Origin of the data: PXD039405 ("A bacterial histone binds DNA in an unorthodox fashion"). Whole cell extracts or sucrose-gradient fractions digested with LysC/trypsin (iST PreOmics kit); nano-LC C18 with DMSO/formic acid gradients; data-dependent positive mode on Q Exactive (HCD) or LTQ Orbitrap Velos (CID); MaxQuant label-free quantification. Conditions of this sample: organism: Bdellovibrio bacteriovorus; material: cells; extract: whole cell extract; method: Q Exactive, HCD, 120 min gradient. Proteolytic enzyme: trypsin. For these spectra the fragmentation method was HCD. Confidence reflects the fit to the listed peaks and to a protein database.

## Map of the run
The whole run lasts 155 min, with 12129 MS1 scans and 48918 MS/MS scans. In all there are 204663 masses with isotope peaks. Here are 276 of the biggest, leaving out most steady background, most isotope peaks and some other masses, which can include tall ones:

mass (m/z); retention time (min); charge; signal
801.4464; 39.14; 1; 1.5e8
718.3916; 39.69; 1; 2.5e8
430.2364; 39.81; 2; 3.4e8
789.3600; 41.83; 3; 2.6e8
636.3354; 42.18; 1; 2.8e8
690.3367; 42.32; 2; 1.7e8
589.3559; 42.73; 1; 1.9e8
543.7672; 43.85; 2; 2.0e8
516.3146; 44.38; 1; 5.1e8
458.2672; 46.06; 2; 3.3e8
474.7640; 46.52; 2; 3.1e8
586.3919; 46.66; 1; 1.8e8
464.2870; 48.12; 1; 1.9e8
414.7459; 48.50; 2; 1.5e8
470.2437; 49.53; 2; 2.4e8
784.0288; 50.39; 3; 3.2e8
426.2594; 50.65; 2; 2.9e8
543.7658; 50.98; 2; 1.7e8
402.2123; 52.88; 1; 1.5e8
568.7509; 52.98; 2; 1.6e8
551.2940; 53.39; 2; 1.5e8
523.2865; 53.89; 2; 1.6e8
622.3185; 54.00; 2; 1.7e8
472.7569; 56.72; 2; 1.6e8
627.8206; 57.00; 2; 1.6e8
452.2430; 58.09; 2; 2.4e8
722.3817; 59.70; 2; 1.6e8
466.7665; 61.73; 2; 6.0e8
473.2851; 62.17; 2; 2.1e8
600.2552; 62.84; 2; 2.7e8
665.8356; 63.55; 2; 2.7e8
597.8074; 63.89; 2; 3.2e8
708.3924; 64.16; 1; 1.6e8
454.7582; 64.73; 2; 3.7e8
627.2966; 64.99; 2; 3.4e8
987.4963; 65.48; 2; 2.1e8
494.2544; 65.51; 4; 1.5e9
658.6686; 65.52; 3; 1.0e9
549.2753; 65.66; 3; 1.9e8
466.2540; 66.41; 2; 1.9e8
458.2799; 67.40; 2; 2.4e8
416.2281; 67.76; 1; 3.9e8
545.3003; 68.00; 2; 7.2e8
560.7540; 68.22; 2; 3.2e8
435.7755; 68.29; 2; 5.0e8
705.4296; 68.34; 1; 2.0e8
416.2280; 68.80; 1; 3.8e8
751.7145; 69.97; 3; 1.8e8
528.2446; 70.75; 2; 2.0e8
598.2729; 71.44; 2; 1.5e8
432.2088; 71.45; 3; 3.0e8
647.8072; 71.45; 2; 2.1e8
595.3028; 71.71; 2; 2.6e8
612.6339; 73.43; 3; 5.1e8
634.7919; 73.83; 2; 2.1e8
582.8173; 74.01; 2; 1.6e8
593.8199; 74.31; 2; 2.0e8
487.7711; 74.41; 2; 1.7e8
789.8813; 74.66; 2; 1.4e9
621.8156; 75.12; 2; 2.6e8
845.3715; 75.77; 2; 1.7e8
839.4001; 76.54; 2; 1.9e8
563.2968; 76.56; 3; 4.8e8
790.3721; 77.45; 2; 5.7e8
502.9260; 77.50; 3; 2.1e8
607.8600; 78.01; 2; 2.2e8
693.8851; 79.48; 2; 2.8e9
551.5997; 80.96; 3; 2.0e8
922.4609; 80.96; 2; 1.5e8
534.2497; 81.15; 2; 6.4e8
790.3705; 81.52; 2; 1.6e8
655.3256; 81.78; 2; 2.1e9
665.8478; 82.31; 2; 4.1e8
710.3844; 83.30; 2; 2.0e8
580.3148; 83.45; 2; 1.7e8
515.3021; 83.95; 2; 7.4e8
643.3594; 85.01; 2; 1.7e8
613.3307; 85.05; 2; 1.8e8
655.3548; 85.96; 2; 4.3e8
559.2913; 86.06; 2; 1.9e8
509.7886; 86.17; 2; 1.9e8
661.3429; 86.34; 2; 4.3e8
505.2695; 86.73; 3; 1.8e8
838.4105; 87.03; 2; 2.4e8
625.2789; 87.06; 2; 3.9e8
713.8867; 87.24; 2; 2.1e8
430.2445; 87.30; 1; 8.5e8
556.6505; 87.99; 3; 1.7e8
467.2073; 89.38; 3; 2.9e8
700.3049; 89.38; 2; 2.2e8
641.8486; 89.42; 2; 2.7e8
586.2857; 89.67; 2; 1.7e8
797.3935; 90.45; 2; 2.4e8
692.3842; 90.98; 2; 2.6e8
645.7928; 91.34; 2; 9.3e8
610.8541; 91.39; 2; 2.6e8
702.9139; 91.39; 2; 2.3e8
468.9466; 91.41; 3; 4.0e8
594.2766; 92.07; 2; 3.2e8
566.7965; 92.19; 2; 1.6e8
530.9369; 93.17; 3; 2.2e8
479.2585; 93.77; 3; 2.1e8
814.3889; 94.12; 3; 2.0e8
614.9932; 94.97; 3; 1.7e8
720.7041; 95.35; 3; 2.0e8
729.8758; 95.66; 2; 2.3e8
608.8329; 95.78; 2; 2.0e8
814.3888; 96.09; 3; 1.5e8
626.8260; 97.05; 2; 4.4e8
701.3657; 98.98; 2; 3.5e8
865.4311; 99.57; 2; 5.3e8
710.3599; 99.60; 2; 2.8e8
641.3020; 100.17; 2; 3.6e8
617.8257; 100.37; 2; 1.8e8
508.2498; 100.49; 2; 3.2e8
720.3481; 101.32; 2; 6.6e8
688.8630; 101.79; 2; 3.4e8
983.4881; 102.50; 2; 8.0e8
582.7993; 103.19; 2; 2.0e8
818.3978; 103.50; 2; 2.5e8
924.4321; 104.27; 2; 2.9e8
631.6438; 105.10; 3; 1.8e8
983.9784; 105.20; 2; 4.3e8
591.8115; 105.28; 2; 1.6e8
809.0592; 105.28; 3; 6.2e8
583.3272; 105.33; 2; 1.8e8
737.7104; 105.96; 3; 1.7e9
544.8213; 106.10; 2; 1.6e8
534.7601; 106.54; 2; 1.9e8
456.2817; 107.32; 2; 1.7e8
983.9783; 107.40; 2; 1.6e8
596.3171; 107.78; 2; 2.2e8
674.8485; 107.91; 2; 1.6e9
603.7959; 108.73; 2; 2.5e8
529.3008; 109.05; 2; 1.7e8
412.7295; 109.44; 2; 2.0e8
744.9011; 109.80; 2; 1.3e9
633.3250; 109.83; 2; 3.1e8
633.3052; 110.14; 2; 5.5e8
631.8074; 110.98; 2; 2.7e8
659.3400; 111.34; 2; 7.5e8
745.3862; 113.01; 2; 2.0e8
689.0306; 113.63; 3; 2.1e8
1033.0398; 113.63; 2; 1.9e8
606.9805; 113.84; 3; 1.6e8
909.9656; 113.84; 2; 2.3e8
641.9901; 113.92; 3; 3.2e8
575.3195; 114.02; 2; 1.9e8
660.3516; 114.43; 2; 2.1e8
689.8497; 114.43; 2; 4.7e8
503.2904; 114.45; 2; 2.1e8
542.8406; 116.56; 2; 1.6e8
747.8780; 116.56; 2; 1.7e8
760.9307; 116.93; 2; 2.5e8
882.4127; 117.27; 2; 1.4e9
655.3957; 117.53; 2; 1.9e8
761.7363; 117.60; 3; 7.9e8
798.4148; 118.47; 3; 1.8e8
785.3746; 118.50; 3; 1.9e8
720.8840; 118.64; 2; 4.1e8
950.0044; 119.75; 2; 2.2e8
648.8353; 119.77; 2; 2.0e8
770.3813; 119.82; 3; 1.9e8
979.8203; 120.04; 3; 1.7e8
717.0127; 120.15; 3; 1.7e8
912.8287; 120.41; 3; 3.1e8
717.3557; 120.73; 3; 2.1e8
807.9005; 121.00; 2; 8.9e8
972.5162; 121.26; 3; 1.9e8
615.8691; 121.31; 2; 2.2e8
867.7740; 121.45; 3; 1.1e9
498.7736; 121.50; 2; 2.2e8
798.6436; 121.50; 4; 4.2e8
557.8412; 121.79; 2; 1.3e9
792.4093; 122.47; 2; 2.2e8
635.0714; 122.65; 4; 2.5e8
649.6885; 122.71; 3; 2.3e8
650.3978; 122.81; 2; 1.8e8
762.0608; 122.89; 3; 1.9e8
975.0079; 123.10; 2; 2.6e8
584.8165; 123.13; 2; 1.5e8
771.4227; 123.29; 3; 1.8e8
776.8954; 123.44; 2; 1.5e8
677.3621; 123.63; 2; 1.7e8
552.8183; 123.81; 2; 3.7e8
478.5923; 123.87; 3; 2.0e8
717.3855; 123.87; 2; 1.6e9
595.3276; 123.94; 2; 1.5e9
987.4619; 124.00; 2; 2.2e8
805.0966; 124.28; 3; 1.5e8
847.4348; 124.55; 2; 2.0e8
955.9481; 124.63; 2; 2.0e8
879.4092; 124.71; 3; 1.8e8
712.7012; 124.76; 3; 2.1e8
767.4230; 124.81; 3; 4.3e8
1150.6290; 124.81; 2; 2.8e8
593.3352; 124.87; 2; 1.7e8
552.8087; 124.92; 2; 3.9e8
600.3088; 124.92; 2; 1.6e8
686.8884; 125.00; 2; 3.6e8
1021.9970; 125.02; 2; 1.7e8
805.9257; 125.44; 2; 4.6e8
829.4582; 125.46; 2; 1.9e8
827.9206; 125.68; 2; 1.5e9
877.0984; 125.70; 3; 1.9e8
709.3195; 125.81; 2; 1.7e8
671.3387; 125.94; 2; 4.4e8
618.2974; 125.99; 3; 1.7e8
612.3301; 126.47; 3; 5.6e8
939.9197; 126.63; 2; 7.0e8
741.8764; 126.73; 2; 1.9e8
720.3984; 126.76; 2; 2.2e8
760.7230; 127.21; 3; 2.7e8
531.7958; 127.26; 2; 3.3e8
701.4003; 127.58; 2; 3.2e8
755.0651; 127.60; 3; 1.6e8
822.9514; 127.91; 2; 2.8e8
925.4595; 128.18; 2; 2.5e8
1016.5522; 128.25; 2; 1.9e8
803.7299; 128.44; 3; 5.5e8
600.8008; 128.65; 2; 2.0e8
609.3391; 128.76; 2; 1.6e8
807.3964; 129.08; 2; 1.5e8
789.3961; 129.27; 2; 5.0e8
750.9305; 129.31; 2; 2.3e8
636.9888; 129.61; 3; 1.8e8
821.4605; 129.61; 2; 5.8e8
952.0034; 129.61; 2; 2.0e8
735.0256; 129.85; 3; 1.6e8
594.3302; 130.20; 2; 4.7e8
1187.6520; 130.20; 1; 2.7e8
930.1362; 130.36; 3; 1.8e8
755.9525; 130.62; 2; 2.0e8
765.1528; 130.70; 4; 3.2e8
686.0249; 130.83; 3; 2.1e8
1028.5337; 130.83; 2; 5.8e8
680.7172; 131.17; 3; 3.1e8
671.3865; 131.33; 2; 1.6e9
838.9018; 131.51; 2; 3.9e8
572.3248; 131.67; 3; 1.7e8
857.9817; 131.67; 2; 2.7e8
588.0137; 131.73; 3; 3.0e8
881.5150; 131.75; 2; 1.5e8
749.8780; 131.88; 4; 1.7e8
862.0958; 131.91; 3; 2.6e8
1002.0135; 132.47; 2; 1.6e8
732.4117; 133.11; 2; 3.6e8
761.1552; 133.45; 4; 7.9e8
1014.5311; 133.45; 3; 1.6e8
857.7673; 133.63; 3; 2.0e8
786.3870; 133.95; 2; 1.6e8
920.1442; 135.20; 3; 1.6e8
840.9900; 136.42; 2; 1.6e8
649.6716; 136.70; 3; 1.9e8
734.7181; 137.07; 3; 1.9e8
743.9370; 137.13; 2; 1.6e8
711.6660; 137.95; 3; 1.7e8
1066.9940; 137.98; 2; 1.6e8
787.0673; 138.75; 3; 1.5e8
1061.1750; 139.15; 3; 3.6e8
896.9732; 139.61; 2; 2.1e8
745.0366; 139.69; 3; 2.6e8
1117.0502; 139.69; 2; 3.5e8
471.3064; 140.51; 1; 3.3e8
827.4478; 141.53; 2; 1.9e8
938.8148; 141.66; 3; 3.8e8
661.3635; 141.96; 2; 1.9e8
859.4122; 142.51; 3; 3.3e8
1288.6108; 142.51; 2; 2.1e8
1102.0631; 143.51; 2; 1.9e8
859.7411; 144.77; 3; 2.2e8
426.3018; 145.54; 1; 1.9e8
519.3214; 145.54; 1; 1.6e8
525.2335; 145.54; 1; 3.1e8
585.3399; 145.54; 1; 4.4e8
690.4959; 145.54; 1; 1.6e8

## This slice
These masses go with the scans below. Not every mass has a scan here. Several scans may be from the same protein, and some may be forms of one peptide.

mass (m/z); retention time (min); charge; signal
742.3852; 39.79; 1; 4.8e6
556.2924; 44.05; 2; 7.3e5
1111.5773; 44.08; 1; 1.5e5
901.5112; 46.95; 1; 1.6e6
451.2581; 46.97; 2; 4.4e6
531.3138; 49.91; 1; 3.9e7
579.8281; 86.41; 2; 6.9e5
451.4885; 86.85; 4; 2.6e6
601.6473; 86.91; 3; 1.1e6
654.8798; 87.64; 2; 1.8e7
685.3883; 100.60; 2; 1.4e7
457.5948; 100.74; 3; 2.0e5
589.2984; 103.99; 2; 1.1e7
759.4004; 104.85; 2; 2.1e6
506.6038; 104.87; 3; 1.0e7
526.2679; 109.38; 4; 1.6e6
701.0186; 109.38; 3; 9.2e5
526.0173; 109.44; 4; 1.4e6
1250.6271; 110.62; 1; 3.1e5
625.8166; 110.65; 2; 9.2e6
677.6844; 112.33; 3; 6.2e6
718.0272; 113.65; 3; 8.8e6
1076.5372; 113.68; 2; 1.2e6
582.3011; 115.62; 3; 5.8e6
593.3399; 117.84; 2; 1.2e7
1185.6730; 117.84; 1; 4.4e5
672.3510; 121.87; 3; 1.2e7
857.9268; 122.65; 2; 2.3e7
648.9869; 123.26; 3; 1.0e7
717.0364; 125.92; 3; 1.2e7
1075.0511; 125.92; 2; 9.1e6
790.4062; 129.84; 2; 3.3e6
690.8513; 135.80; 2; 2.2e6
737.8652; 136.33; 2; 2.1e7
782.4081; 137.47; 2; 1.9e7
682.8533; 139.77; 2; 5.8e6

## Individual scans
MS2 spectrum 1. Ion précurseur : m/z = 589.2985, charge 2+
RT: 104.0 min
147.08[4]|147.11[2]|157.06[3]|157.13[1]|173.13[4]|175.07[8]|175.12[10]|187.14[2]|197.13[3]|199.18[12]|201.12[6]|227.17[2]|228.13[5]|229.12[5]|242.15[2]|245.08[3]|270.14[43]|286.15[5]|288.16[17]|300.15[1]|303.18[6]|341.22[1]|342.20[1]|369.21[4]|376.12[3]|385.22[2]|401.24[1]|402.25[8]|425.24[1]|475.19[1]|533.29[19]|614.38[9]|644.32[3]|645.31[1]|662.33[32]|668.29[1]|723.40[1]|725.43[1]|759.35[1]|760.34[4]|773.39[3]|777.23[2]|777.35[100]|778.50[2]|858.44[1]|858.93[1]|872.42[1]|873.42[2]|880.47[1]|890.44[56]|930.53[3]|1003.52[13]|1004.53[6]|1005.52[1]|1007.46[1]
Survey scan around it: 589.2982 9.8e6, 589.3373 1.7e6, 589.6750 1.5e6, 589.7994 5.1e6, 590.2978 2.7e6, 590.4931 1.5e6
Peak assignments:
777.35	y6
890.44	y7
270.14	b3-H2O
662.33	y5
533.29	y4
288.16	b3
1003.52	y8
199.18	internal-LI-CO
175.12	y1
402.25	y3
175.07	b2
303.18	y2
201.12	internal-SL
286.15	y2-NH3
229.12	internal-ID
228.13	internal-VQ
173.13	internal-SL-CO
147.08	a2
245.08	internal-DE
644.32	y5-H2O
157.06	b2-H2O
376.12	internal-DEM
385.22	y3-NH3
873.42	y7-NH3
227.17	internal-LI
475.19	internal-DEMV
401.24	b4
759.35	y6-H2O
342.20	internal-LID
645.31	b6
Possible peptides:
- SSLIDEMVQR (99%)

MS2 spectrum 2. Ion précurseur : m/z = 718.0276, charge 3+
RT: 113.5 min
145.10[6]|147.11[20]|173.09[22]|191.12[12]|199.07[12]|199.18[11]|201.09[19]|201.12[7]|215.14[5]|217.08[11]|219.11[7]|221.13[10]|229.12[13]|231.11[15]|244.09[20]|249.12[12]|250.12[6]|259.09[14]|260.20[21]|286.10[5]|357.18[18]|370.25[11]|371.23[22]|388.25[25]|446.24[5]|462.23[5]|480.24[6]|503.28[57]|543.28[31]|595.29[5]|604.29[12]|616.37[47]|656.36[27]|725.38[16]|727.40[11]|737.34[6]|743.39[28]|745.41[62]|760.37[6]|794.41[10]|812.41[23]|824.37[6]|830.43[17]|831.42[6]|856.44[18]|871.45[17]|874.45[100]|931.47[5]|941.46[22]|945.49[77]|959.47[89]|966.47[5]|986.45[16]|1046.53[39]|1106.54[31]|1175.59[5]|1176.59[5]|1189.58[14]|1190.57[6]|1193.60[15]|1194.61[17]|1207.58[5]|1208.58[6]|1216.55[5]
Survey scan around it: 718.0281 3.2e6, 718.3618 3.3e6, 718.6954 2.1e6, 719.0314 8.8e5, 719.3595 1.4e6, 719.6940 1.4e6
Peak assignments:
874.45	y7
959.47	b9
945.49	y8
745.41	y6
503.28	y4
616.37	y5
1046.53	y9
1106.54	b10
543.28	b5
743.39	b7
656.36	b6
388.25	y3
812.41	b8-H2O
371.23	y3-NH3
941.46	b9-H2O
173.09	internal-TA
260.20	y2
147.11	y1
244.09	internal-DQ
201.09	internal-EA
357.18	internal-LDQ
856.44	y7-H2O
830.43	b8
1194.61	y10 M+1
725.38	b7-H2O
1193.60	y10
231.11	internal-FT-H2O
259.09	internal-EE
1189.58	b11-H2O
229.12	internal-VE
249.12	internal-FT
604.29	b11^2
199.07	internal-SE-H2O
727.40	y6-H2O
217.08	internal-SE
370.25	y3-H2O
221.13	internal-FT-CO
201.12	internal-LS
145.10	internal-TA-CO
1208.58	b11 M+1
1176.59	y10-NH3
1207.58	b11
931.47	a9
595.29	b11-H2O^2
1175.59	y10-H2O
Possible peptides:
- KVEADLSSEFTAEELDQLK (99%)

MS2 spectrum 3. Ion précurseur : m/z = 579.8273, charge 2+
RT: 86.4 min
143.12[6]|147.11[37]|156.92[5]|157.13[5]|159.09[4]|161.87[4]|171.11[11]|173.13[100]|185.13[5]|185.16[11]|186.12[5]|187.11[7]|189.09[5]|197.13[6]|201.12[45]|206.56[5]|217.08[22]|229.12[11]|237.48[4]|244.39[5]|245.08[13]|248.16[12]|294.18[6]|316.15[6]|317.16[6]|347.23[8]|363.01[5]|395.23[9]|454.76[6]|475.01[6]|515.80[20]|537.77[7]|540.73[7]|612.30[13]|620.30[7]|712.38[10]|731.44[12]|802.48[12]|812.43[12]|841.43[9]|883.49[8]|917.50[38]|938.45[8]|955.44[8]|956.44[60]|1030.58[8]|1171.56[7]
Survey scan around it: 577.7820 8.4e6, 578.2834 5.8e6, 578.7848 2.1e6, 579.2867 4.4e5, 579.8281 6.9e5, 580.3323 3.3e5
Peak assignments:
917.50	y8
147.11	y1
515.80	y9^2
731.44	y6
802.48	y7
812.43	b8
248.16	y2
347.23	y3
1030.58	y9
Possible peptides:
- GALDALRDVTK (99%)

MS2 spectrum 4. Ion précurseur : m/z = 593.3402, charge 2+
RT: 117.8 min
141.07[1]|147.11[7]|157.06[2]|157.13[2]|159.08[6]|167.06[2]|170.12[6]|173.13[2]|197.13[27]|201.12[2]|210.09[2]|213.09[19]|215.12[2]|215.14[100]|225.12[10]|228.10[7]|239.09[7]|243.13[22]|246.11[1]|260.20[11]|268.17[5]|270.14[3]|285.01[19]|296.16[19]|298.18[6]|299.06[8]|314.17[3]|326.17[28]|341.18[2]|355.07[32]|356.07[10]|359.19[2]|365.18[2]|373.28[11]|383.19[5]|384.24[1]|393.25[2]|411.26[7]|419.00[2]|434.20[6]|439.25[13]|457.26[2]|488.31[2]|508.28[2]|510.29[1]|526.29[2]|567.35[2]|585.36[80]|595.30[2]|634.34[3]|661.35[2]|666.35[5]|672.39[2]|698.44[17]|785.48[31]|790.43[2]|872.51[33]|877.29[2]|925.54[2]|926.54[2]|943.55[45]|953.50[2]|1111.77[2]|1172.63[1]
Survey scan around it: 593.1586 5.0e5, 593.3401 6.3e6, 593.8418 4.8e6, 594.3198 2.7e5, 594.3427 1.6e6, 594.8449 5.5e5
Peak assignments:
215.14	a2
585.36	y5
943.55	y9
872.51	y8
785.48	y7
326.17	internal-LPD
243.13	b2
296.16	b3-H2O
213.09	internal-PD
698.44	y6
439.25	internal-LPDI
260.20	y2
373.28	y3
225.12	b2-H2O
147.11	y1
228.10	internal-ASS-H2O
298.18	internal-SLP
159.08	internal-AS
383.19	b4-H2O
314.17	b3
926.54	y9-H2O M+1
925.54	y9-H2O
359.19	internal-IASS
488.31	y4
567.35	y5-H2O
173.13	internal-SL-CO
201.12	internal-SL
141.07	internal-AS-H2O
246.11	internal-ASS
384.24	y7-H2O^2
Possible peptides:
- EIASSLPDILK (99%)

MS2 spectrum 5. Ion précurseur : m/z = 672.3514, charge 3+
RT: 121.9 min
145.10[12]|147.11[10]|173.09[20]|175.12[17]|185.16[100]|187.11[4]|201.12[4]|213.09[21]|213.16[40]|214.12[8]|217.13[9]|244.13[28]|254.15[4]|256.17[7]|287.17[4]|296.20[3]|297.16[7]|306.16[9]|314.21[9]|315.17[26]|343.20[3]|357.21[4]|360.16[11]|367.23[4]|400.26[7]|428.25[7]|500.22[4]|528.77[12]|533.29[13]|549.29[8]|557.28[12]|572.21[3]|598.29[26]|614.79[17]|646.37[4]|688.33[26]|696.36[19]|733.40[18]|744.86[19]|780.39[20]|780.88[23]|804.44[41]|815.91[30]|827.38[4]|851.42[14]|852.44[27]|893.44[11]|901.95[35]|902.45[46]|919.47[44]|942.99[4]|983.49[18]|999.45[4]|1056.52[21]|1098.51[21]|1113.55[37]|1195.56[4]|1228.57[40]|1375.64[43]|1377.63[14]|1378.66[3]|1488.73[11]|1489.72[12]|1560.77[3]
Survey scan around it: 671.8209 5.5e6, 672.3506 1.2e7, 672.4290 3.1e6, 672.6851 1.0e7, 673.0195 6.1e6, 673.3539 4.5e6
Peak assignments:
185.16	a2
902.45	y8-NH3
919.47	y8
1375.64	y12
804.44	y7
1228.57	y11
213.16	b2
1113.55	y10
901.95	y17^2
815.91	y15^2
244.13	internal-TAA
315.17	internal-SIN
688.33	y12^2
1056.52	y9
173.09	internal-TA
780.39	y14^2
744.86	y13^2
733.40	y6
175.12	y1
614.79	y11^2
851.42	y16^2
533.29	y4
528.77	y9^2
557.28	y10^2
145.10	internal-TA-CO
893.44	y17-NH3^2
1488.73	y13
314.21	b3
306.16	y2
214.12	internal-AAA
428.25	internal-SINI
256.17	internal-AAL
297.16	internal-SIN-H2O
646.37	y5
367.23	b4-H2O
201.12	internal-VT
343.20	internal-VTAA
296.20	b3-H2O
Possible peptides:
- IVTAAALFDGHDASINIMR (99%)
Looks chimeric with: FPDMGVFTEATK/2 at m/z 671.82, with y1 147.11, b3 360.16, y5 549.29, y6 696.36, y8 852.44, y9 983.49, y10 1098.51, y11 1195.56

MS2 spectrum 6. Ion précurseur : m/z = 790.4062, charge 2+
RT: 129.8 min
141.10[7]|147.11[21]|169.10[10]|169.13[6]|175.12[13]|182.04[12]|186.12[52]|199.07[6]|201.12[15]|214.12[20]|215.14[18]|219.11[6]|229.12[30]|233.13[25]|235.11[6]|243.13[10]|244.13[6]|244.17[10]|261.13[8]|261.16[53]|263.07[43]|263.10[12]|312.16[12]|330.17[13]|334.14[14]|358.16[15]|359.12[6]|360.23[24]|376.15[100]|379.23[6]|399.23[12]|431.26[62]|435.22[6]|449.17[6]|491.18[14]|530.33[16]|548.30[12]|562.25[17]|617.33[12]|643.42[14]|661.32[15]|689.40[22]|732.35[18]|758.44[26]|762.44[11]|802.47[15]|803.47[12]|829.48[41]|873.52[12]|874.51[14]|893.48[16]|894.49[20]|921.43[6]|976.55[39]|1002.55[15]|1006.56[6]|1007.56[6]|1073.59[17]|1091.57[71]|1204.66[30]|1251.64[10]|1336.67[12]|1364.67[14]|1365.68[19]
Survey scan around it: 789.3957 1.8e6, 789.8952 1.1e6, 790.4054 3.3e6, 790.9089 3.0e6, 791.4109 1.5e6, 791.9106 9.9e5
Peak assignments:
376.15	b3
1091.57	y10
431.26	y4
261.16	y2
186.12	internal-VN-CO
263.07	internal-DM(+15.99)
829.48	y8
976.55	y9
229.12	b2
1204.66	y11
758.44	y7
233.13	internal-M(+15.99)I-CO
360.23	y3
147.11	y1
214.12	internal-VN
530.33	y5
201.12	a2
643.42	y6
334.14	internal-DFA
491.18	internal-DM(+15.99)ID
399.23	internal-ADLV
263.10	internal-DF
312.16	b3-CH4SO
261.13	internal-M(+15.99)I
219.11	internal-FA
244.13	y2-NH3
235.11	internal-DF-CO
Possible peptides:
- IDM(+15.99)IDFADLVAVNK (99%)

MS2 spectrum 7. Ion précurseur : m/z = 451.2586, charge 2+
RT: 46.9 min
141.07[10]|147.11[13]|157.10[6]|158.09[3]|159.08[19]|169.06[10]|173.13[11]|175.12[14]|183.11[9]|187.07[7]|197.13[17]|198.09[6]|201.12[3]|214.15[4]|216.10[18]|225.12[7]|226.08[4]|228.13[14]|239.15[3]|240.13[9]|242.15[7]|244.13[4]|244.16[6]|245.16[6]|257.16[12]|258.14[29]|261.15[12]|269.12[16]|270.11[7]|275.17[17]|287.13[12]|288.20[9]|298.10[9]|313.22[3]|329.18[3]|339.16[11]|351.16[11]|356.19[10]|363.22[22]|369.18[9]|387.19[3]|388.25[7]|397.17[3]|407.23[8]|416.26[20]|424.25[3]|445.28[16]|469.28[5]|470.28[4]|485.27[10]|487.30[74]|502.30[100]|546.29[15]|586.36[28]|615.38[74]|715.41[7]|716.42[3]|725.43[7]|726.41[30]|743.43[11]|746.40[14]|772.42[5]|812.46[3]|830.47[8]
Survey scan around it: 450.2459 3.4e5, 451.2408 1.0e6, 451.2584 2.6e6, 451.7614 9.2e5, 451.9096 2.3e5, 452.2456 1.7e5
Peak assignments:
502.30	y5
615.38	y6
726.41	y7-NH3
258.14	y2-NH3
159.08	b2
216.10	internal-SQ
275.17	y2
269.12	b3-H2O
445.28	y4
228.13	internal-LGG
147.11	y1
257.16	y2-H2O
287.13	b3
743.43	y7
141.07	b2-H2O
356.19	internal-QLGG
485.27	y5-NH3
830.47	y8
407.23	y8-NH3^2
242.15	internal-QL
270.11	b3-NH3
388.25	y3
198.09	internal-SQ-H2O
214.15	internal-QL-CO
812.46	y8-H2O
329.18	internal-SQL
Possible peptides:
- ASQLGGLQK (99%)

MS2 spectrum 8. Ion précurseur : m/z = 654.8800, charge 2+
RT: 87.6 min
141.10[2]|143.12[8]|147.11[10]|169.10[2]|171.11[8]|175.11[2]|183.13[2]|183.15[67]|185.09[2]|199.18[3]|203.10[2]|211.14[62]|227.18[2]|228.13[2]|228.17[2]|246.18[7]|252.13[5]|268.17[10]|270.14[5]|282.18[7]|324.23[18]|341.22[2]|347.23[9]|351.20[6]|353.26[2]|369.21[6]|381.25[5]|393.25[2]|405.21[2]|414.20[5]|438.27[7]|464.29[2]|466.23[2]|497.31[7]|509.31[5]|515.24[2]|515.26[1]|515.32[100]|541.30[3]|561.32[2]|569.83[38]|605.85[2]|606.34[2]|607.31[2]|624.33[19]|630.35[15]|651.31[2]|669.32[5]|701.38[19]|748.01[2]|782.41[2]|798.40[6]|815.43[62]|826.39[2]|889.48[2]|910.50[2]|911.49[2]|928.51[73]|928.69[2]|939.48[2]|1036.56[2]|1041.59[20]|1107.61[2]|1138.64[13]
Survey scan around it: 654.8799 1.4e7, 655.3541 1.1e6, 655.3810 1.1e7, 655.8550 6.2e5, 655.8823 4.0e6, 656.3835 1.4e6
Peak assignments:
515.32	y5
928.51	y9
183.15	internal-PL-CO
211.14	internal-PL
815.43	y8
569.83	y11^2
1041.59	y10
624.33	internal-PLLNAD
701.38	y7
324.23	internal-PLL
630.35	y6
1138.64	y11
268.17	b3
147.11	y1
347.23	y3
143.12	a2
171.11	b2
438.27	internal-PLLN
282.18	internal-APL
246.18	y2
497.31	y5-H2O
798.40	y8-NH3
369.21	internal-PATV
252.13	internal-PAT-H2O
509.31	internal-PLLNA
381.25	b4
270.14	internal-PAT
414.20	internal-LNAD
199.18	internal-LL-CO
911.49	y9-NH3
353.26	a4
169.10	internal-AP
910.50	y9-H2O
228.13	internal-LN
341.22	internal-LLN
561.32	y11-NH3^2
227.18	internal-LL
141.10	internal-AP-CO
228.17	y2-H2O
Possible peptides:
- VAPLLNADPATVK (99%)

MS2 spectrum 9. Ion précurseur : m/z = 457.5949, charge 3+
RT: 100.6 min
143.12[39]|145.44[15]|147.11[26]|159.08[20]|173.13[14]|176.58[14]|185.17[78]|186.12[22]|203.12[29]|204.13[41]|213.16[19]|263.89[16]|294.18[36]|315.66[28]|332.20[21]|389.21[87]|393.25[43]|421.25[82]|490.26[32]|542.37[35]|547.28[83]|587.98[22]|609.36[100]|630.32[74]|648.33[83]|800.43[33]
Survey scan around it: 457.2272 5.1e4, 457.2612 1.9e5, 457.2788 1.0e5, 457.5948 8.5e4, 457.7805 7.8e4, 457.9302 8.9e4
Peak assignments:
609.36	b6
389.21	y5
648.33	y8
547.28	y7
421.25	b4-H2O
185.17	internal-LV-CO
630.32	y8-H2O
204.13	y2
800.43	y10-H2O
490.26	y6
315.66	y8-H2O^2
147.11	y1
186.12	y2-H2O
332.20	y4
159.08	internal-TG
213.16	internal-LV
Possible peptides:
- EPLVLGITGTGGAGK selected as M+1 (99%)

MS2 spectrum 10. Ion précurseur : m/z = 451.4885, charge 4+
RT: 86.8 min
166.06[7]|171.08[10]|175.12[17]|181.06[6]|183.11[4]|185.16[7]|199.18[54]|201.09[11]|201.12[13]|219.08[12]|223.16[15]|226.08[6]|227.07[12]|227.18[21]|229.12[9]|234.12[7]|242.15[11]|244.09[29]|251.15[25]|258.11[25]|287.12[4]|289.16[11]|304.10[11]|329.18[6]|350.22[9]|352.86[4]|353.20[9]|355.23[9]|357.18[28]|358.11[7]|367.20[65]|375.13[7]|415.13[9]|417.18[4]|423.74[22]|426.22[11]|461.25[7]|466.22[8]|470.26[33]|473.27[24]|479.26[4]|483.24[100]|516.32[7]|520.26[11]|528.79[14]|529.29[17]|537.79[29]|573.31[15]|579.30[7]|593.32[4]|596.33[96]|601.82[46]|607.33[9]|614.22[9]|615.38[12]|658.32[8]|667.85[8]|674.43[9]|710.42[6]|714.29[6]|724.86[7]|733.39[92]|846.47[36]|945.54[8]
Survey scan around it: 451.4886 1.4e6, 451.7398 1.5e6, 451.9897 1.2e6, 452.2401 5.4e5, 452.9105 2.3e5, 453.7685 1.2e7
Peak assignments:
483.24	y4
596.33	y5
733.39	y6
367.20	y6^2
199.18	a2
601.82	y11^2
846.47	y7
470.26	b4
537.79	y9^2
244.09	internal-QD
357.18	internal-LQD
251.15	internal-IH
258.11	internal-GAE
473.27	y8^2
423.74	y7^2
227.18	b2
175.12	y1
529.29	y9-H2O^2 M+1
573.31	y10^2
223.16	internal-IH-CO
528.79	y9-H2O^2
201.12	internal-EV-CO
426.22	y3
289.16	y2
242.15	internal-LQ
201.09	internal-AE
304.10	internal-DMG
229.12	internal-EV
350.22	internal-VIH
355.23	b3
466.22	y4-NH3
945.54	y8
658.32	b6
724.86	y13^2
375.13	internal-QDM
579.30	y5-NH3
479.26	internal-EVIH
Possible peptides:
- ILQDMGAEVIHLGHNR (99%)

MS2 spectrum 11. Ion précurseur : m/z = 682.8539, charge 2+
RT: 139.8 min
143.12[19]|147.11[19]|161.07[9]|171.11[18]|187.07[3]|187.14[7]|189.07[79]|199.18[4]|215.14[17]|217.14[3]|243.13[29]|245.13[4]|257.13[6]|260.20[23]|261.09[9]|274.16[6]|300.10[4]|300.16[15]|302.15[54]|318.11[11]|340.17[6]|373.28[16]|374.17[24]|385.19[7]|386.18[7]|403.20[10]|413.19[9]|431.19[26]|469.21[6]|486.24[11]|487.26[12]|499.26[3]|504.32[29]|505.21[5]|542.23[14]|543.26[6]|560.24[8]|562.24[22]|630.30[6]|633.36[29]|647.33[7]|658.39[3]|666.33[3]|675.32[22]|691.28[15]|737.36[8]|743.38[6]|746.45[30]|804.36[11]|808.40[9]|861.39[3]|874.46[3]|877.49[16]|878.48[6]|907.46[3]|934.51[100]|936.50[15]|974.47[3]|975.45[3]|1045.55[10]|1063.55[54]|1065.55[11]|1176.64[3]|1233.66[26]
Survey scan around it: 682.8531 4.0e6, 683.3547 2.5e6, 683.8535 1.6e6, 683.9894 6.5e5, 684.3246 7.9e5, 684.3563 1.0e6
Peak assignments:
934.51	y8
189.07	b2
302.15	b3
1063.55	y9
746.45	y6
633.36	y5
243.13	internal-LE
504.32	y4
431.19	b4
1233.66	y11
374.17	internal-MIE
260.20	y2
143.12	internal-GL-CO
147.11	y1
171.11	internal-GL
215.14	internal-LE-CO
877.49	y7
373.28	y3
300.16	internal-GLE
487.26	internal-IEMI
318.11	internal-EGM
403.20	a4
1045.55	y9-H2O
261.09	internal-EM
161.07	a2
413.19	b4-H2O
274.16	a3
505.21	internal-MIEM
245.13	internal-MI
300.10	internal-EGM-H2O
861.39	b8
187.07	internal-EG
217.14	internal-MI-CO
1176.64	y10
Possible peptides:
- MGLEGMIEMIIK (99%)

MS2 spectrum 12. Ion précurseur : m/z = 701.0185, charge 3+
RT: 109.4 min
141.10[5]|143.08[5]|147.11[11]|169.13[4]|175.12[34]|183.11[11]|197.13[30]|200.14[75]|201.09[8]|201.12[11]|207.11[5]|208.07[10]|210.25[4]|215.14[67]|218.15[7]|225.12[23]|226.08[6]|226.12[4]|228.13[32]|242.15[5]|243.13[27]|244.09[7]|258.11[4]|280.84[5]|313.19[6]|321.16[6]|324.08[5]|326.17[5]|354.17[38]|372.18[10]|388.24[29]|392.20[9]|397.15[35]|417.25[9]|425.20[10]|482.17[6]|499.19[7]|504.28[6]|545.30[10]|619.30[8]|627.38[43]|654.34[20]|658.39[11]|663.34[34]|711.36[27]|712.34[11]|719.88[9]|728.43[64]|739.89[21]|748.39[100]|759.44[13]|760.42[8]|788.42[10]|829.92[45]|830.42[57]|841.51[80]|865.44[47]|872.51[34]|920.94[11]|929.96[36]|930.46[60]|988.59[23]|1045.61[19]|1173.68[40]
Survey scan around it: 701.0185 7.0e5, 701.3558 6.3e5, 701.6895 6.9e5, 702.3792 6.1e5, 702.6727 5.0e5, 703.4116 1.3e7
Peak assignments:
748.39	y13^2
215.14	a2
930.46	y16^2 M+1
830.42	y14^2 M+1
865.44	y15^2
829.92	y14^2
354.17	b3-H2O
929.96	y16^2
663.34	y11^2
175.12	y1
388.24	y3
243.13	b2
711.36	y6-H2O
225.12	b2-H2O
654.34	y11-H2O^2
712.34	y6-NH3
920.94	y16-H2O^2
372.18	b3
425.20	b4-H2O
719.88	y12^2
201.09	internal-EA
619.30	y10-NH3^2
242.15	internal-QI
Possible peptides:
- ELEAYGIAQIFHPEDGRR (90%)

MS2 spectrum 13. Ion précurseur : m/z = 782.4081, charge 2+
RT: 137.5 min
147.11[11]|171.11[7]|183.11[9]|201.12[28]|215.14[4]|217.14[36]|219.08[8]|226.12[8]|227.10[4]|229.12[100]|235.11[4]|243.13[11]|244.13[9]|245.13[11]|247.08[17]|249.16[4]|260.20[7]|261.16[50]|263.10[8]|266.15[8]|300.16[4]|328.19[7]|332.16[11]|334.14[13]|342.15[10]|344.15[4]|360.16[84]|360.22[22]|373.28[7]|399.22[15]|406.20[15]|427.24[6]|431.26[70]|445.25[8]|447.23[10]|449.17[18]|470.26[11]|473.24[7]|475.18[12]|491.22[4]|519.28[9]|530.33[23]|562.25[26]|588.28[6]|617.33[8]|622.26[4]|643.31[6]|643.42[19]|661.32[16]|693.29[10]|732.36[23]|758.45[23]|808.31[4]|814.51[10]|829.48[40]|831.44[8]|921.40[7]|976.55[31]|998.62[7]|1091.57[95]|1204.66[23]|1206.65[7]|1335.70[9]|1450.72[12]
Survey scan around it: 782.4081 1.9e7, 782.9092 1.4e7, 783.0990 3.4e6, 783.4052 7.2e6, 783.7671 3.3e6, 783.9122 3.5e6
Compared with scan 6, the neutral mass is about 16.00 Da lighter. Shared peaks include scan 6's y4, y5, y6, y7, y8, y9, y10 and y11. Shifted by that mass: scan 6's b3 to 360.16.
Peak assignments:
229.12	b2
1091.57	y10
360.16	b3
431.26	y4
261.16	y2
829.48	y8
217.14	internal-MI-CO
976.55	y9
201.12	a2
1204.66	y11
758.45	y7
530.33	y5
360.22	y3
643.42	y6
449.17	internal-DFAD
247.08	internal-DM
399.22	internal-ADLV
334.14	internal-DFA
1450.72	y13
475.18	internal-DMID
147.11	y1
245.13	internal-MI
332.16	a3
342.15	b3-H2O
447.23	internal-IDFA
1335.70	y12
244.13	y2-NH3
445.25	a4
219.08	internal-DM-CO
263.10	internal-DF
473.24	b4
171.11	internal-VA
921.40	b8
328.19	internal-DLV
588.28	b5
235.11	internal-DF-CO
300.16	internal-ADL
Possible peptides:
- IDMIDFADLVAVNK (99%)

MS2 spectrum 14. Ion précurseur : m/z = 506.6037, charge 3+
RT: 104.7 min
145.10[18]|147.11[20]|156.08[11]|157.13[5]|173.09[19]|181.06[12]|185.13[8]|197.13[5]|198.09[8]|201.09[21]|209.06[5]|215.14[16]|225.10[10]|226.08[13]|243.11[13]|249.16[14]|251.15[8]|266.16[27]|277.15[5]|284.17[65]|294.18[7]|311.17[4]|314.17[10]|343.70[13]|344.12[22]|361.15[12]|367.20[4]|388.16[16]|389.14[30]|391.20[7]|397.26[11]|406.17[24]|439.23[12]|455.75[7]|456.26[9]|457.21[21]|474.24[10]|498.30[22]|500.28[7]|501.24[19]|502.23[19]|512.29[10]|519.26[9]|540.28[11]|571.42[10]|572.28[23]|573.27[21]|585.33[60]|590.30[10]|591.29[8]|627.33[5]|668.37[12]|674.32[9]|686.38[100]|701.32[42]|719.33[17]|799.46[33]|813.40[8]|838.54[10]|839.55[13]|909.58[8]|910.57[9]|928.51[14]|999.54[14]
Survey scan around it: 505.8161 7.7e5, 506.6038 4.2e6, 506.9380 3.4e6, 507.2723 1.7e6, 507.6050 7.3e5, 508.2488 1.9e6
Peak assignments:
686.38	y6
284.17	y2
585.33	y5
701.32	b6-H2O
799.46	y7
389.14	b3-NH3
266.16	y2-H2O
406.17	b3
572.28	b5-H2O
498.30	y4
201.09	internal-AE
573.27	b5-NH3
147.11	y1
173.09	internal-AE-CO
501.24	b4-H2O
502.23	b4-NH3
719.33	b6
215.14	internal-IT
388.16	b3-H2O
249.16	internal-YL-CO
928.51	y8
999.54	y9
243.11	b2
226.08	b2-NH3
343.70	y6^2
439.23	internal-STIH
668.37	y6-H2O
397.26	y3
314.17	internal-LAE
225.10	b2-H2O
590.30	b5
519.26	b4
251.15	internal-IH
185.13	internal-LA
500.28	y9^2
391.20	internal-NYL
455.75	y8-H2O^2
197.13	internal-IT-H2O
277.15	internal-YL
157.13	internal-LA-CO
Possible peptides:
- QNYLAEITSTIHK (99%)

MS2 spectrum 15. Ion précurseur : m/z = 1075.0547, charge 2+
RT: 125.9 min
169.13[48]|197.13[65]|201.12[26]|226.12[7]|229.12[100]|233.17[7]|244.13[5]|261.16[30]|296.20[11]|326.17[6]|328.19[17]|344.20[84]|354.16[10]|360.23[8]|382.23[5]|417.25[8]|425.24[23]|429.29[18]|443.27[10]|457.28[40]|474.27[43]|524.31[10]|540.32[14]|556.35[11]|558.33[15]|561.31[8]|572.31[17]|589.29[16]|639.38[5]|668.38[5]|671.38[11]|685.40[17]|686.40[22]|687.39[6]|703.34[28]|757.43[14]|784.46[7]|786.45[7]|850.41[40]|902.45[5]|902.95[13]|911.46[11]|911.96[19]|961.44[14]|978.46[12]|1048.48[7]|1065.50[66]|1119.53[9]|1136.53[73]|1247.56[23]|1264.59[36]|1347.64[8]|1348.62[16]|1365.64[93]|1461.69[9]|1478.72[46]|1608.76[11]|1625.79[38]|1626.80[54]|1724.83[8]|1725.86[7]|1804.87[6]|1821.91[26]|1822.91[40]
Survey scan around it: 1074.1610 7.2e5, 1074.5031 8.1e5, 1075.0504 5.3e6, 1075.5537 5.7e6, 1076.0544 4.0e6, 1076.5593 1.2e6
Peak assignments:
229.12	b2
1365.64	y13
344.20	internal-PVF
1136.53	y11
1065.50	y10
197.13	internal-VP
1626.80	y15 M+1
169.13	internal-VP-CO
1478.72	y14
474.27	y5
457.28	internal-PVFL
1822.91	y17 M+1
850.41	y8
1625.79	y15
1264.59	y12
261.16	y2
703.34	y7
1821.91	y17
201.12	a2
425.24	b4
1247.56	y12-NH3
911.96	y17^2 M+1
328.19	b3
1348.62	y13-NH3
589.29	y6
558.33	internal-PVFLT
961.44	y9-NH3
902.95	y17-NH3^2
978.46	y9
671.38	b6
911.46	y17^2
296.20	internal-VPV
1608.76	y15-NH3
443.27	internal-VPVF
524.31	b5
1461.69	y14-NH3
417.25	y4
1347.64	y13-H2O
360.23	y3
784.46	b7
326.17	internal-EVP
1804.87	y17-NH3
902.45	y17-H2O^2
244.13	y2-NH3
Possible peptides:
- VEVPVFLTQASQFNDGGVNK (99%)

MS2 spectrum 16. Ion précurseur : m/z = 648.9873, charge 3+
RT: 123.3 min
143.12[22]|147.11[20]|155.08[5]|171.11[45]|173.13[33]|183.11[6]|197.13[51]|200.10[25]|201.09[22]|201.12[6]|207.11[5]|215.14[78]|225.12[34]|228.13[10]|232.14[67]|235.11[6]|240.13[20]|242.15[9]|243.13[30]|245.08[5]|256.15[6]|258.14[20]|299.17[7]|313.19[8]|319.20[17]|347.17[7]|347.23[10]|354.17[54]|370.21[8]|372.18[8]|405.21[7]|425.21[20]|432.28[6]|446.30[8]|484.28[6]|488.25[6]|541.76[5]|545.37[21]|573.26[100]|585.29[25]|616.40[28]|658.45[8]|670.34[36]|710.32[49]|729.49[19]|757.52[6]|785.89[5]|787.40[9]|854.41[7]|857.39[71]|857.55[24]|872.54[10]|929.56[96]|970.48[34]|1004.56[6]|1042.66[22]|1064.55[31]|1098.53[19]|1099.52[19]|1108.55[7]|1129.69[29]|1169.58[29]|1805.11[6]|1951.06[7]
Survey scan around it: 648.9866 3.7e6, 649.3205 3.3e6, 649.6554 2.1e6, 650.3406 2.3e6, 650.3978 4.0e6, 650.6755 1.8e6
Compared with scan 12, this peptide measures about 156.09 Da lighter. The peaks in common include scan 12's b2 and b3. Shifted by that mass, divided by the ion's charge: that scan's y11^2 to 585.29 (y10^2 here), y13^2 to 670.34 (y12^2 here), y15^2 to 787.40 (y14^2 here).
Peak assignments:
573.26	y5
215.14	a2
857.39	y7
232.14	y2
354.17	b3-H2O
710.32	y6
171.11	internal-GI
670.34	y12^2
225.12	b2-H2O
970.48	y8
243.13	b2
1169.58	y10
585.29	y10^2
200.10	internal-AQ
143.12	internal-GI-CO
201.09	internal-EA
425.21	b4-H2O
1098.53	y9
787.40	y14^2
242.15	internal-QI
370.21	internal-GIAQ
313.19	internal-IAQ
372.18	b3
347.17	y3
405.21	internal-AYGI
235.11	internal-AY
207.11	internal-AY-CO
245.08	internal-ED
Possible peptides:
- ELEAYGIAQIFHPEDGR (99%)

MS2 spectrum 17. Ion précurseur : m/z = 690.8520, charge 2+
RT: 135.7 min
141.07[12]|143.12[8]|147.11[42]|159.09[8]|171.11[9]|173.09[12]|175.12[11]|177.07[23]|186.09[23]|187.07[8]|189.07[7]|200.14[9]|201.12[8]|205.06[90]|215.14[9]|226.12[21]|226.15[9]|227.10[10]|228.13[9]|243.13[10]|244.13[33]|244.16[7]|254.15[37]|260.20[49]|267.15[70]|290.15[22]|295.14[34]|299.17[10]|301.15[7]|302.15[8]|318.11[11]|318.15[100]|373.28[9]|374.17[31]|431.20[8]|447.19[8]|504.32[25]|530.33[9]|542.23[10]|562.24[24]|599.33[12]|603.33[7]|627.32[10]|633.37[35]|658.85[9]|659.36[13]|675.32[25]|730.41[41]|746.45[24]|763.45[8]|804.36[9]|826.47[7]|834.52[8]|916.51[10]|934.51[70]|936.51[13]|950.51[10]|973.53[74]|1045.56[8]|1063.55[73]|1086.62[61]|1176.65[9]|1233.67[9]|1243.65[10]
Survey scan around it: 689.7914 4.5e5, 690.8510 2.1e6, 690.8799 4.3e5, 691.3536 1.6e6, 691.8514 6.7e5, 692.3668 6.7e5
Relative to scan 11, this peptide measures about 16.00 Da heavier. The peaks in common include scan 11's y3, y4, y5, y6, y8, y9, y10 and y11. Moved by the same mass: scan 11's b2 to 205.06, b3 to 318.15, b4 to 447.19.
Peak assignments:
318.15	b3
205.06	b2
1063.55	y9
934.51	y8
260.20	y2
147.11	y1
254.15	b3-CH4SO
633.37	y5
374.17	internal-MIE
504.32	y4
746.45	y6
177.07	a2
290.15	a3
141.07	b2-CH4SO
318.11	internal-EGM
916.51	y8-H2O
243.13	internal-LE
1176.65	y10
1233.67	y11
373.28	y3
215.14	internal-LE-CO
171.11	internal-GL
658.85	precursor-CH4SO^2
143.12	internal-GL-CO
431.20	internal-LEGM
302.15	internal-GMI
187.07	internal-EG
447.19	b4
1045.56	y9-H2O
189.07	internal-GM
Possible peptides:
- M(+15.99)GLEGMIEMIIK (99%)

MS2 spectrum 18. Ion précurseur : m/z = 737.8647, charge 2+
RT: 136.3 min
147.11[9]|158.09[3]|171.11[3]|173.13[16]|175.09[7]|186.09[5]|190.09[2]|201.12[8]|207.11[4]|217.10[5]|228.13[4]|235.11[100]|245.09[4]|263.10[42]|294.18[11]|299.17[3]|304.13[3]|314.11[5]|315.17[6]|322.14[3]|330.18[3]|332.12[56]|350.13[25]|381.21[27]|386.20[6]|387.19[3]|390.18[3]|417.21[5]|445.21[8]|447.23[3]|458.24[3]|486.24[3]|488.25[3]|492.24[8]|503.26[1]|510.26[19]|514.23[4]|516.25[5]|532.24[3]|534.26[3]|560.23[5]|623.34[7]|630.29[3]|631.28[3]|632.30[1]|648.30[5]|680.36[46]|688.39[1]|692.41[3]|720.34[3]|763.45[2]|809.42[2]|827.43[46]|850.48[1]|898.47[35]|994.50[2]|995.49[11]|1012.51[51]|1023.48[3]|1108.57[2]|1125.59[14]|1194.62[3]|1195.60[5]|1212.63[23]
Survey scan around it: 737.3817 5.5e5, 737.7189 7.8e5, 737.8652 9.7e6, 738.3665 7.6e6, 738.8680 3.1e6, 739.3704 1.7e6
Peak assignments:
235.11	a2
332.12	b3-H2O
1012.51	y9
680.36	y6
827.43	y7
263.10	b2
898.47	y8
381.21	y3
350.13	b3
1212.63	y11
510.26	y4
173.13	internal-SL-CO
1125.59	y10
995.49	y9-NH3
294.18	y2
147.11	y1
201.12	internal-SL
492.24	y4-H2O
445.21	b4-H2O
623.34	y5
315.17	internal-SLN
386.20	internal-SLNA
560.23	b5-NH3
1195.60	y11-NH3
648.30	b6
186.09	internal-NA
228.13	internal-LN
245.09	b2-H2O
322.14	a3
1194.62	y11-H2O
158.09	internal-NA-CO
299.17	internal-LNA
171.11	internal-GL
630.29	b6-H2O
447.23	internal-FGLE
390.18	internal-NAFG
809.42	y7-H2O
1108.57	y10-NH3
994.50	y9-H2O
Possible peptides:
- DFSLNAFGLESFK (99%)

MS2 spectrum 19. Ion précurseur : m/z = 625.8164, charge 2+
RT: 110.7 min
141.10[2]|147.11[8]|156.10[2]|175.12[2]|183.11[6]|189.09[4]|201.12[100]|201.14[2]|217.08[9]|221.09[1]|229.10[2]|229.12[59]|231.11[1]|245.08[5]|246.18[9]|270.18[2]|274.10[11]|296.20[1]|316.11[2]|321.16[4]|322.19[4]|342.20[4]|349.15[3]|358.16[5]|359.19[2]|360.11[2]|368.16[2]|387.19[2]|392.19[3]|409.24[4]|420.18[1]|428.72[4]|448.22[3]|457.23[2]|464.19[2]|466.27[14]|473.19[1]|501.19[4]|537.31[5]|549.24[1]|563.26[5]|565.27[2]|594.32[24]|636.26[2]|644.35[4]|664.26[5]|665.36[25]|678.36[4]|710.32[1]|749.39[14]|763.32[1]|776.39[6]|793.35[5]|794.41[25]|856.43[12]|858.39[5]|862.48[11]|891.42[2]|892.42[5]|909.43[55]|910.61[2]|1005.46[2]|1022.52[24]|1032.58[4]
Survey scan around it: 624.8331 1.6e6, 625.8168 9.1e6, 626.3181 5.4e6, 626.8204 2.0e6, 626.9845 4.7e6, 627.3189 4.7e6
Peak assignments:
201.12	a2
229.12	b2
909.43	y9
794.41	y8
665.36	y7
594.32	y6
1022.52	y10
466.27	y4
217.08	internal-DE-CO
246.18	y2
147.11	y1
776.39	y8-H2O
537.31	y5
245.08	internal-DE
892.42	y9-NH3
358.16	internal-LDE
342.20	b3
409.24	y3
349.15	internal-GAGY
316.11	internal-DEA
457.23	b4
891.42	y9-H2O
1005.46	b10
221.09	internal-GY
Possible peptides:
- DLLDEAGAGYVK (99%)

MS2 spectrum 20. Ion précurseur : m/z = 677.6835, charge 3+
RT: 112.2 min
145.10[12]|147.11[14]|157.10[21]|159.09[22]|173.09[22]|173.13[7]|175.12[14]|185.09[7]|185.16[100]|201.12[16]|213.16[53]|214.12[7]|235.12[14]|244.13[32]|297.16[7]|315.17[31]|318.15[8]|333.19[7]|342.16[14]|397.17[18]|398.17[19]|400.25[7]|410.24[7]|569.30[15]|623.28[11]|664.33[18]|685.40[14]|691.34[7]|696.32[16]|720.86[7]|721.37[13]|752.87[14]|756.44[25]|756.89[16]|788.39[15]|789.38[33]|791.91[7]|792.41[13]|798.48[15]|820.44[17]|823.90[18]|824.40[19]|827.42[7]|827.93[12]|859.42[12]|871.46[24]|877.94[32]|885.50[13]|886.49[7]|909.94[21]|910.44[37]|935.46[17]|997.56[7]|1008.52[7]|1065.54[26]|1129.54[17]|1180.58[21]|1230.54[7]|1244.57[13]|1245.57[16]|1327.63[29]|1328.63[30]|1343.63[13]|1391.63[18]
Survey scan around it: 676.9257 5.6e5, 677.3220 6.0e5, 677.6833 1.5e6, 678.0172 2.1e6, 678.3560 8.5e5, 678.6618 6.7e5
Compared with scan 5, this peptide measures about 16.00 Da heavier. The peaks in common include scan 5's b2 and y1. Moved by the same mass: scan 5's y7 to 820.44, y8 to 935.46, y10 to 1129.54, y11 to 1244.57, y12 to 1391.63.
Peak assignments:
185.16	a2
213.16	b2
910.44	y17^2 M+1
877.94	y17-CH4SO^2
244.13	internal-TAA
315.17	internal-SIN
1328.63	y12-CH4SO M+1
1327.63	y12-CH4SO
756.44	y7-CH4SO
909.94	y17^2
1180.58	y11-CH4SO
824.40	y15^2 M+1
1391.63	y12
664.33	y12-CH4SO^2
823.90	y15^2
935.46	y8
820.44	y7
1129.54	y10
1245.57	y11 M+1
696.32	y12^2
788.39	y14^2
752.87	y13^2
175.12	y1
685.40	y6-CH4SO
1244.57	y11
792.41	y15-CH4SO^2 M+1
859.42	y16^2
827.93	y16-CH4SO^2 M+1
827.42	y16-CH4SO^2
791.91	y15-CH4SO^2
720.86	y13-CH4SO^2
297.16	internal-SIN-H2O
1008.52	y9-CH4SO
214.12	internal-AAA
Possible peptides:
- IVTAAALFDGHDASINIM(+15.99)R (99%)

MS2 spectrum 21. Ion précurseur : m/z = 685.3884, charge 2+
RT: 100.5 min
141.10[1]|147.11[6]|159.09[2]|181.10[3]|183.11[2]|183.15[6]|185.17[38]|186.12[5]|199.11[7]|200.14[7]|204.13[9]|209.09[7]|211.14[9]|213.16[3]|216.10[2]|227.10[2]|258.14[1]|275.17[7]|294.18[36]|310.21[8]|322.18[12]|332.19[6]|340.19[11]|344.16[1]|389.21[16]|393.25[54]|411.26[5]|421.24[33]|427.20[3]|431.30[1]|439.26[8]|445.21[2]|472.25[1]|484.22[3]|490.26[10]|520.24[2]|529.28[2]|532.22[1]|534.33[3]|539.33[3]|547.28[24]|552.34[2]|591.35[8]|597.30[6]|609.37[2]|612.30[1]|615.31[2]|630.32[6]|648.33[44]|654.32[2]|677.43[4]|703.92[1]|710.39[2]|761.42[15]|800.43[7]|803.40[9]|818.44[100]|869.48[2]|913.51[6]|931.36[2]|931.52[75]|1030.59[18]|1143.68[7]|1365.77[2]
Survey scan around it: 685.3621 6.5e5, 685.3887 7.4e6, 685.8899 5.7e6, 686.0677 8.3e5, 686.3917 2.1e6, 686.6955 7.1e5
Peak assignments:
818.44	y10
931.52	y11
648.33	y8
185.17	internal-LV-CO
421.24	b4-H2O
547.28	y7
1030.59	y12
389.21	y5
761.42	y9
322.18	b3-H2O
340.19	b3
490.26	y6
211.14	internal-PL
204.13	y2
591.35	b6-H2O
310.21	internal-PLV
439.26	b4
800.43	y10-H2O
209.09	b2-H2O
1143.68	y13
275.17	y3
199.11	a2
332.19	y4
183.15	internal-PL-CO
913.51	y11-H2O
147.11	y1
630.32	y8-H2O
411.26	a4
186.12	y2-H2O
534.33	b5-H2O
213.16	internal-LV
227.10	b2
552.34	b5
529.28	y7-H2O
216.10	internal-GTG
472.25	y6-H2O
258.14	y3-NH3
Possible peptides:
- EPLVLGITGTGGAGK (99%)

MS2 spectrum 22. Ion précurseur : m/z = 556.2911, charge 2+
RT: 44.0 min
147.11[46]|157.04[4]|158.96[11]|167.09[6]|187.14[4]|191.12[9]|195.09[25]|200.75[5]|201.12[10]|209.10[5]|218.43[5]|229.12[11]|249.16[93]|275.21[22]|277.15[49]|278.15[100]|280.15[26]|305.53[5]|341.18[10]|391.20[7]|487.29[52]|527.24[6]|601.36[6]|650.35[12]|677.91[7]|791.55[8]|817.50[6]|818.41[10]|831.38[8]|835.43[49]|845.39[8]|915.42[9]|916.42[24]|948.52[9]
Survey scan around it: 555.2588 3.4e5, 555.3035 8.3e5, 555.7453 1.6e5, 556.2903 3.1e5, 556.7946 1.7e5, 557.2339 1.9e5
Peak assignments:
249.16	a2
487.29	y4
277.15	b2
835.43	y7
147.11	y1
275.21	y2
650.35	y5
341.18	internal-PDK
818.41	y7-NH3
948.52	y8
391.20	b3
Possible peptides:
- YLNAYPDKK (99%)

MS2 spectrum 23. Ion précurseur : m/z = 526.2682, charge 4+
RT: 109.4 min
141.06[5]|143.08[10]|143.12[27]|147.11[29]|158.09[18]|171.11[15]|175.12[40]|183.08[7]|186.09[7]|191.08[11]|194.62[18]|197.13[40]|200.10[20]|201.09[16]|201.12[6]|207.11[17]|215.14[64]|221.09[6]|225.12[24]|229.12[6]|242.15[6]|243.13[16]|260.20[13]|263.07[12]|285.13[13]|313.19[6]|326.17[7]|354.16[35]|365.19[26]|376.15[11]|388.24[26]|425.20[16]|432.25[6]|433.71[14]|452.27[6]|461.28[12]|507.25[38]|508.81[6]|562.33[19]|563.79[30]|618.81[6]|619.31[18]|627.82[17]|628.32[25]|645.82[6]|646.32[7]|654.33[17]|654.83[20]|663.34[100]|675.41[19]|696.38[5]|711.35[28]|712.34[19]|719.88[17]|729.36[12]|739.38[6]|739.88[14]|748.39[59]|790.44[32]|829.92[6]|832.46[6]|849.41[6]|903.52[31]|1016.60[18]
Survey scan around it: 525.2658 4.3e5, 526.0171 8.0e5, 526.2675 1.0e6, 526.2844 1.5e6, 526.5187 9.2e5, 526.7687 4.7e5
Peak assignments:
663.34	y11^2
215.14	a2
748.39	y13^2
175.12	y1
507.25	y8^2
354.16	b3-H2O
563.79	y9^2
711.35	y6-H2O
143.12	internal-GI-CO
388.24	y3
365.19	y6^2
628.32	y10^2 M+1
225.12	b2-H2O
200.10	internal-AQ
654.83	y11-NH3^2
712.34	y6-NH3
158.09	y1-NH3
619.31	y10-NH3^2
194.62	y3^2
719.88	y12^2
654.33	y11-H2O^2
627.82	y10^2
201.09	internal-EA
425.20	b4-H2O
243.13	b2
171.11	internal-GI
433.71	y7^2
739.88	y13-NH3^2
285.13	internal-FH
729.36	y6
183.08	internal-EA-H2O
221.09	internal-YG
618.81	y10-H2O^2
242.15	internal-QI
829.92	y14^2
313.19	internal-IAQ
739.38	y13-H2O^2
Possible peptides:
- ELEAYGIAQIFHPEDGRR selected as M+1 (99%)

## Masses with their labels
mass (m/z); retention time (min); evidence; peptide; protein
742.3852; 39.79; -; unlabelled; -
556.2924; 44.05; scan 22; YLNAYPDKK; icmF
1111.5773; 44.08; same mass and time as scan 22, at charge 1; YLNAYPDKK; icmF
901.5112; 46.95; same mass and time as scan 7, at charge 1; ASQLGGLQK; icmF
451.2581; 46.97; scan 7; ASQLGGLQK; icmF
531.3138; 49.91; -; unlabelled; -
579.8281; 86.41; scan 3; GALDALRDVTK; icmF
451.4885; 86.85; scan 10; ILQDMGAEVIHLGHNR; icmF
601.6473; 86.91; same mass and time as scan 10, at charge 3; ILQDMGAEVIHLGHNR; icmF
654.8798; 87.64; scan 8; VAPLLNADPATVK; icmF
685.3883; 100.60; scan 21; EPLVLGITGTGGAGK; icmF
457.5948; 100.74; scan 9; EPLVLGITGTGGAGK selected as M+1; icmF
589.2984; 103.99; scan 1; SSLIDEMVQR; icmF
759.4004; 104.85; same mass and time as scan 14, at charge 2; QNYLAEITSTIHK; icmF
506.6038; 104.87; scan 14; QNYLAEITSTIHK; icmF
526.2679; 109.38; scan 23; ELEAYGIAQIFHPEDGRR selected as M+1; icmF
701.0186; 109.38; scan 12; ELEAYGIAQIFHPEDGRR; icmF
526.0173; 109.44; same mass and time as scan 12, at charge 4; ELEAYGIAQIFHPEDGRR; icmF
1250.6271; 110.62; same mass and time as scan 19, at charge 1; DLLDEAGAGYVK; icmF
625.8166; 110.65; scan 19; DLLDEAGAGYVK; icmF
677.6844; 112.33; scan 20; IVTAAALFDGHDASINIM(+15.99)R; icmF
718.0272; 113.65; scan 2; KVEADLSSEFTAEELDQLK; icmF
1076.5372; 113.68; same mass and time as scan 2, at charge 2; KVEADLSSEFTAEELDQLK; icmF
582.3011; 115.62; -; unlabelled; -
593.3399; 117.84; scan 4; EIASSLPDILK; icmF
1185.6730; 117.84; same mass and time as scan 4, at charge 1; EIASSLPDILK; icmF
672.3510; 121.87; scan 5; IVTAAALFDGHDASINIMR; icmF
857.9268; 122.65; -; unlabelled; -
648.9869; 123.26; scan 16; ELEAYGIAQIFHPEDGR; icmF
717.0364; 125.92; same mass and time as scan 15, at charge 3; VEVPVFLTQASQFNDGGVNK; icmF
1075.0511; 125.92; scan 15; VEVPVFLTQASQFNDGGVNK; icmF
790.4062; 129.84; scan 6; IDM(+15.99)IDFADLVAVNK; icmF
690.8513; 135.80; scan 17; M(+15.99)GLEGMIEMIIK; icmF
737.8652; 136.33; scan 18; DFSLNAFGLESFK; icmF
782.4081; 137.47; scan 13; IDMIDFADLVAVNK; icmF
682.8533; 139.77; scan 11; MGLEGMIEMIIK; icmF

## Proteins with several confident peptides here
- Scans 1, 2, 3, 4, 5, 6, 7, 8, 9, 10, 11, 12, 13, 14, 15, 16, 17, 18, 19, 20, 21, 22 and 23: 18 peptides of Fused isobutyryl-CoA mutase (icmF, Q6MLZ8). These scans cover residues 11-29, 31-46, 81-92, 108-137, 180-192, 196-229, 274-284, 332-345, 350-360, 373-392, 433-445 and 457-497 of its 1079 residues.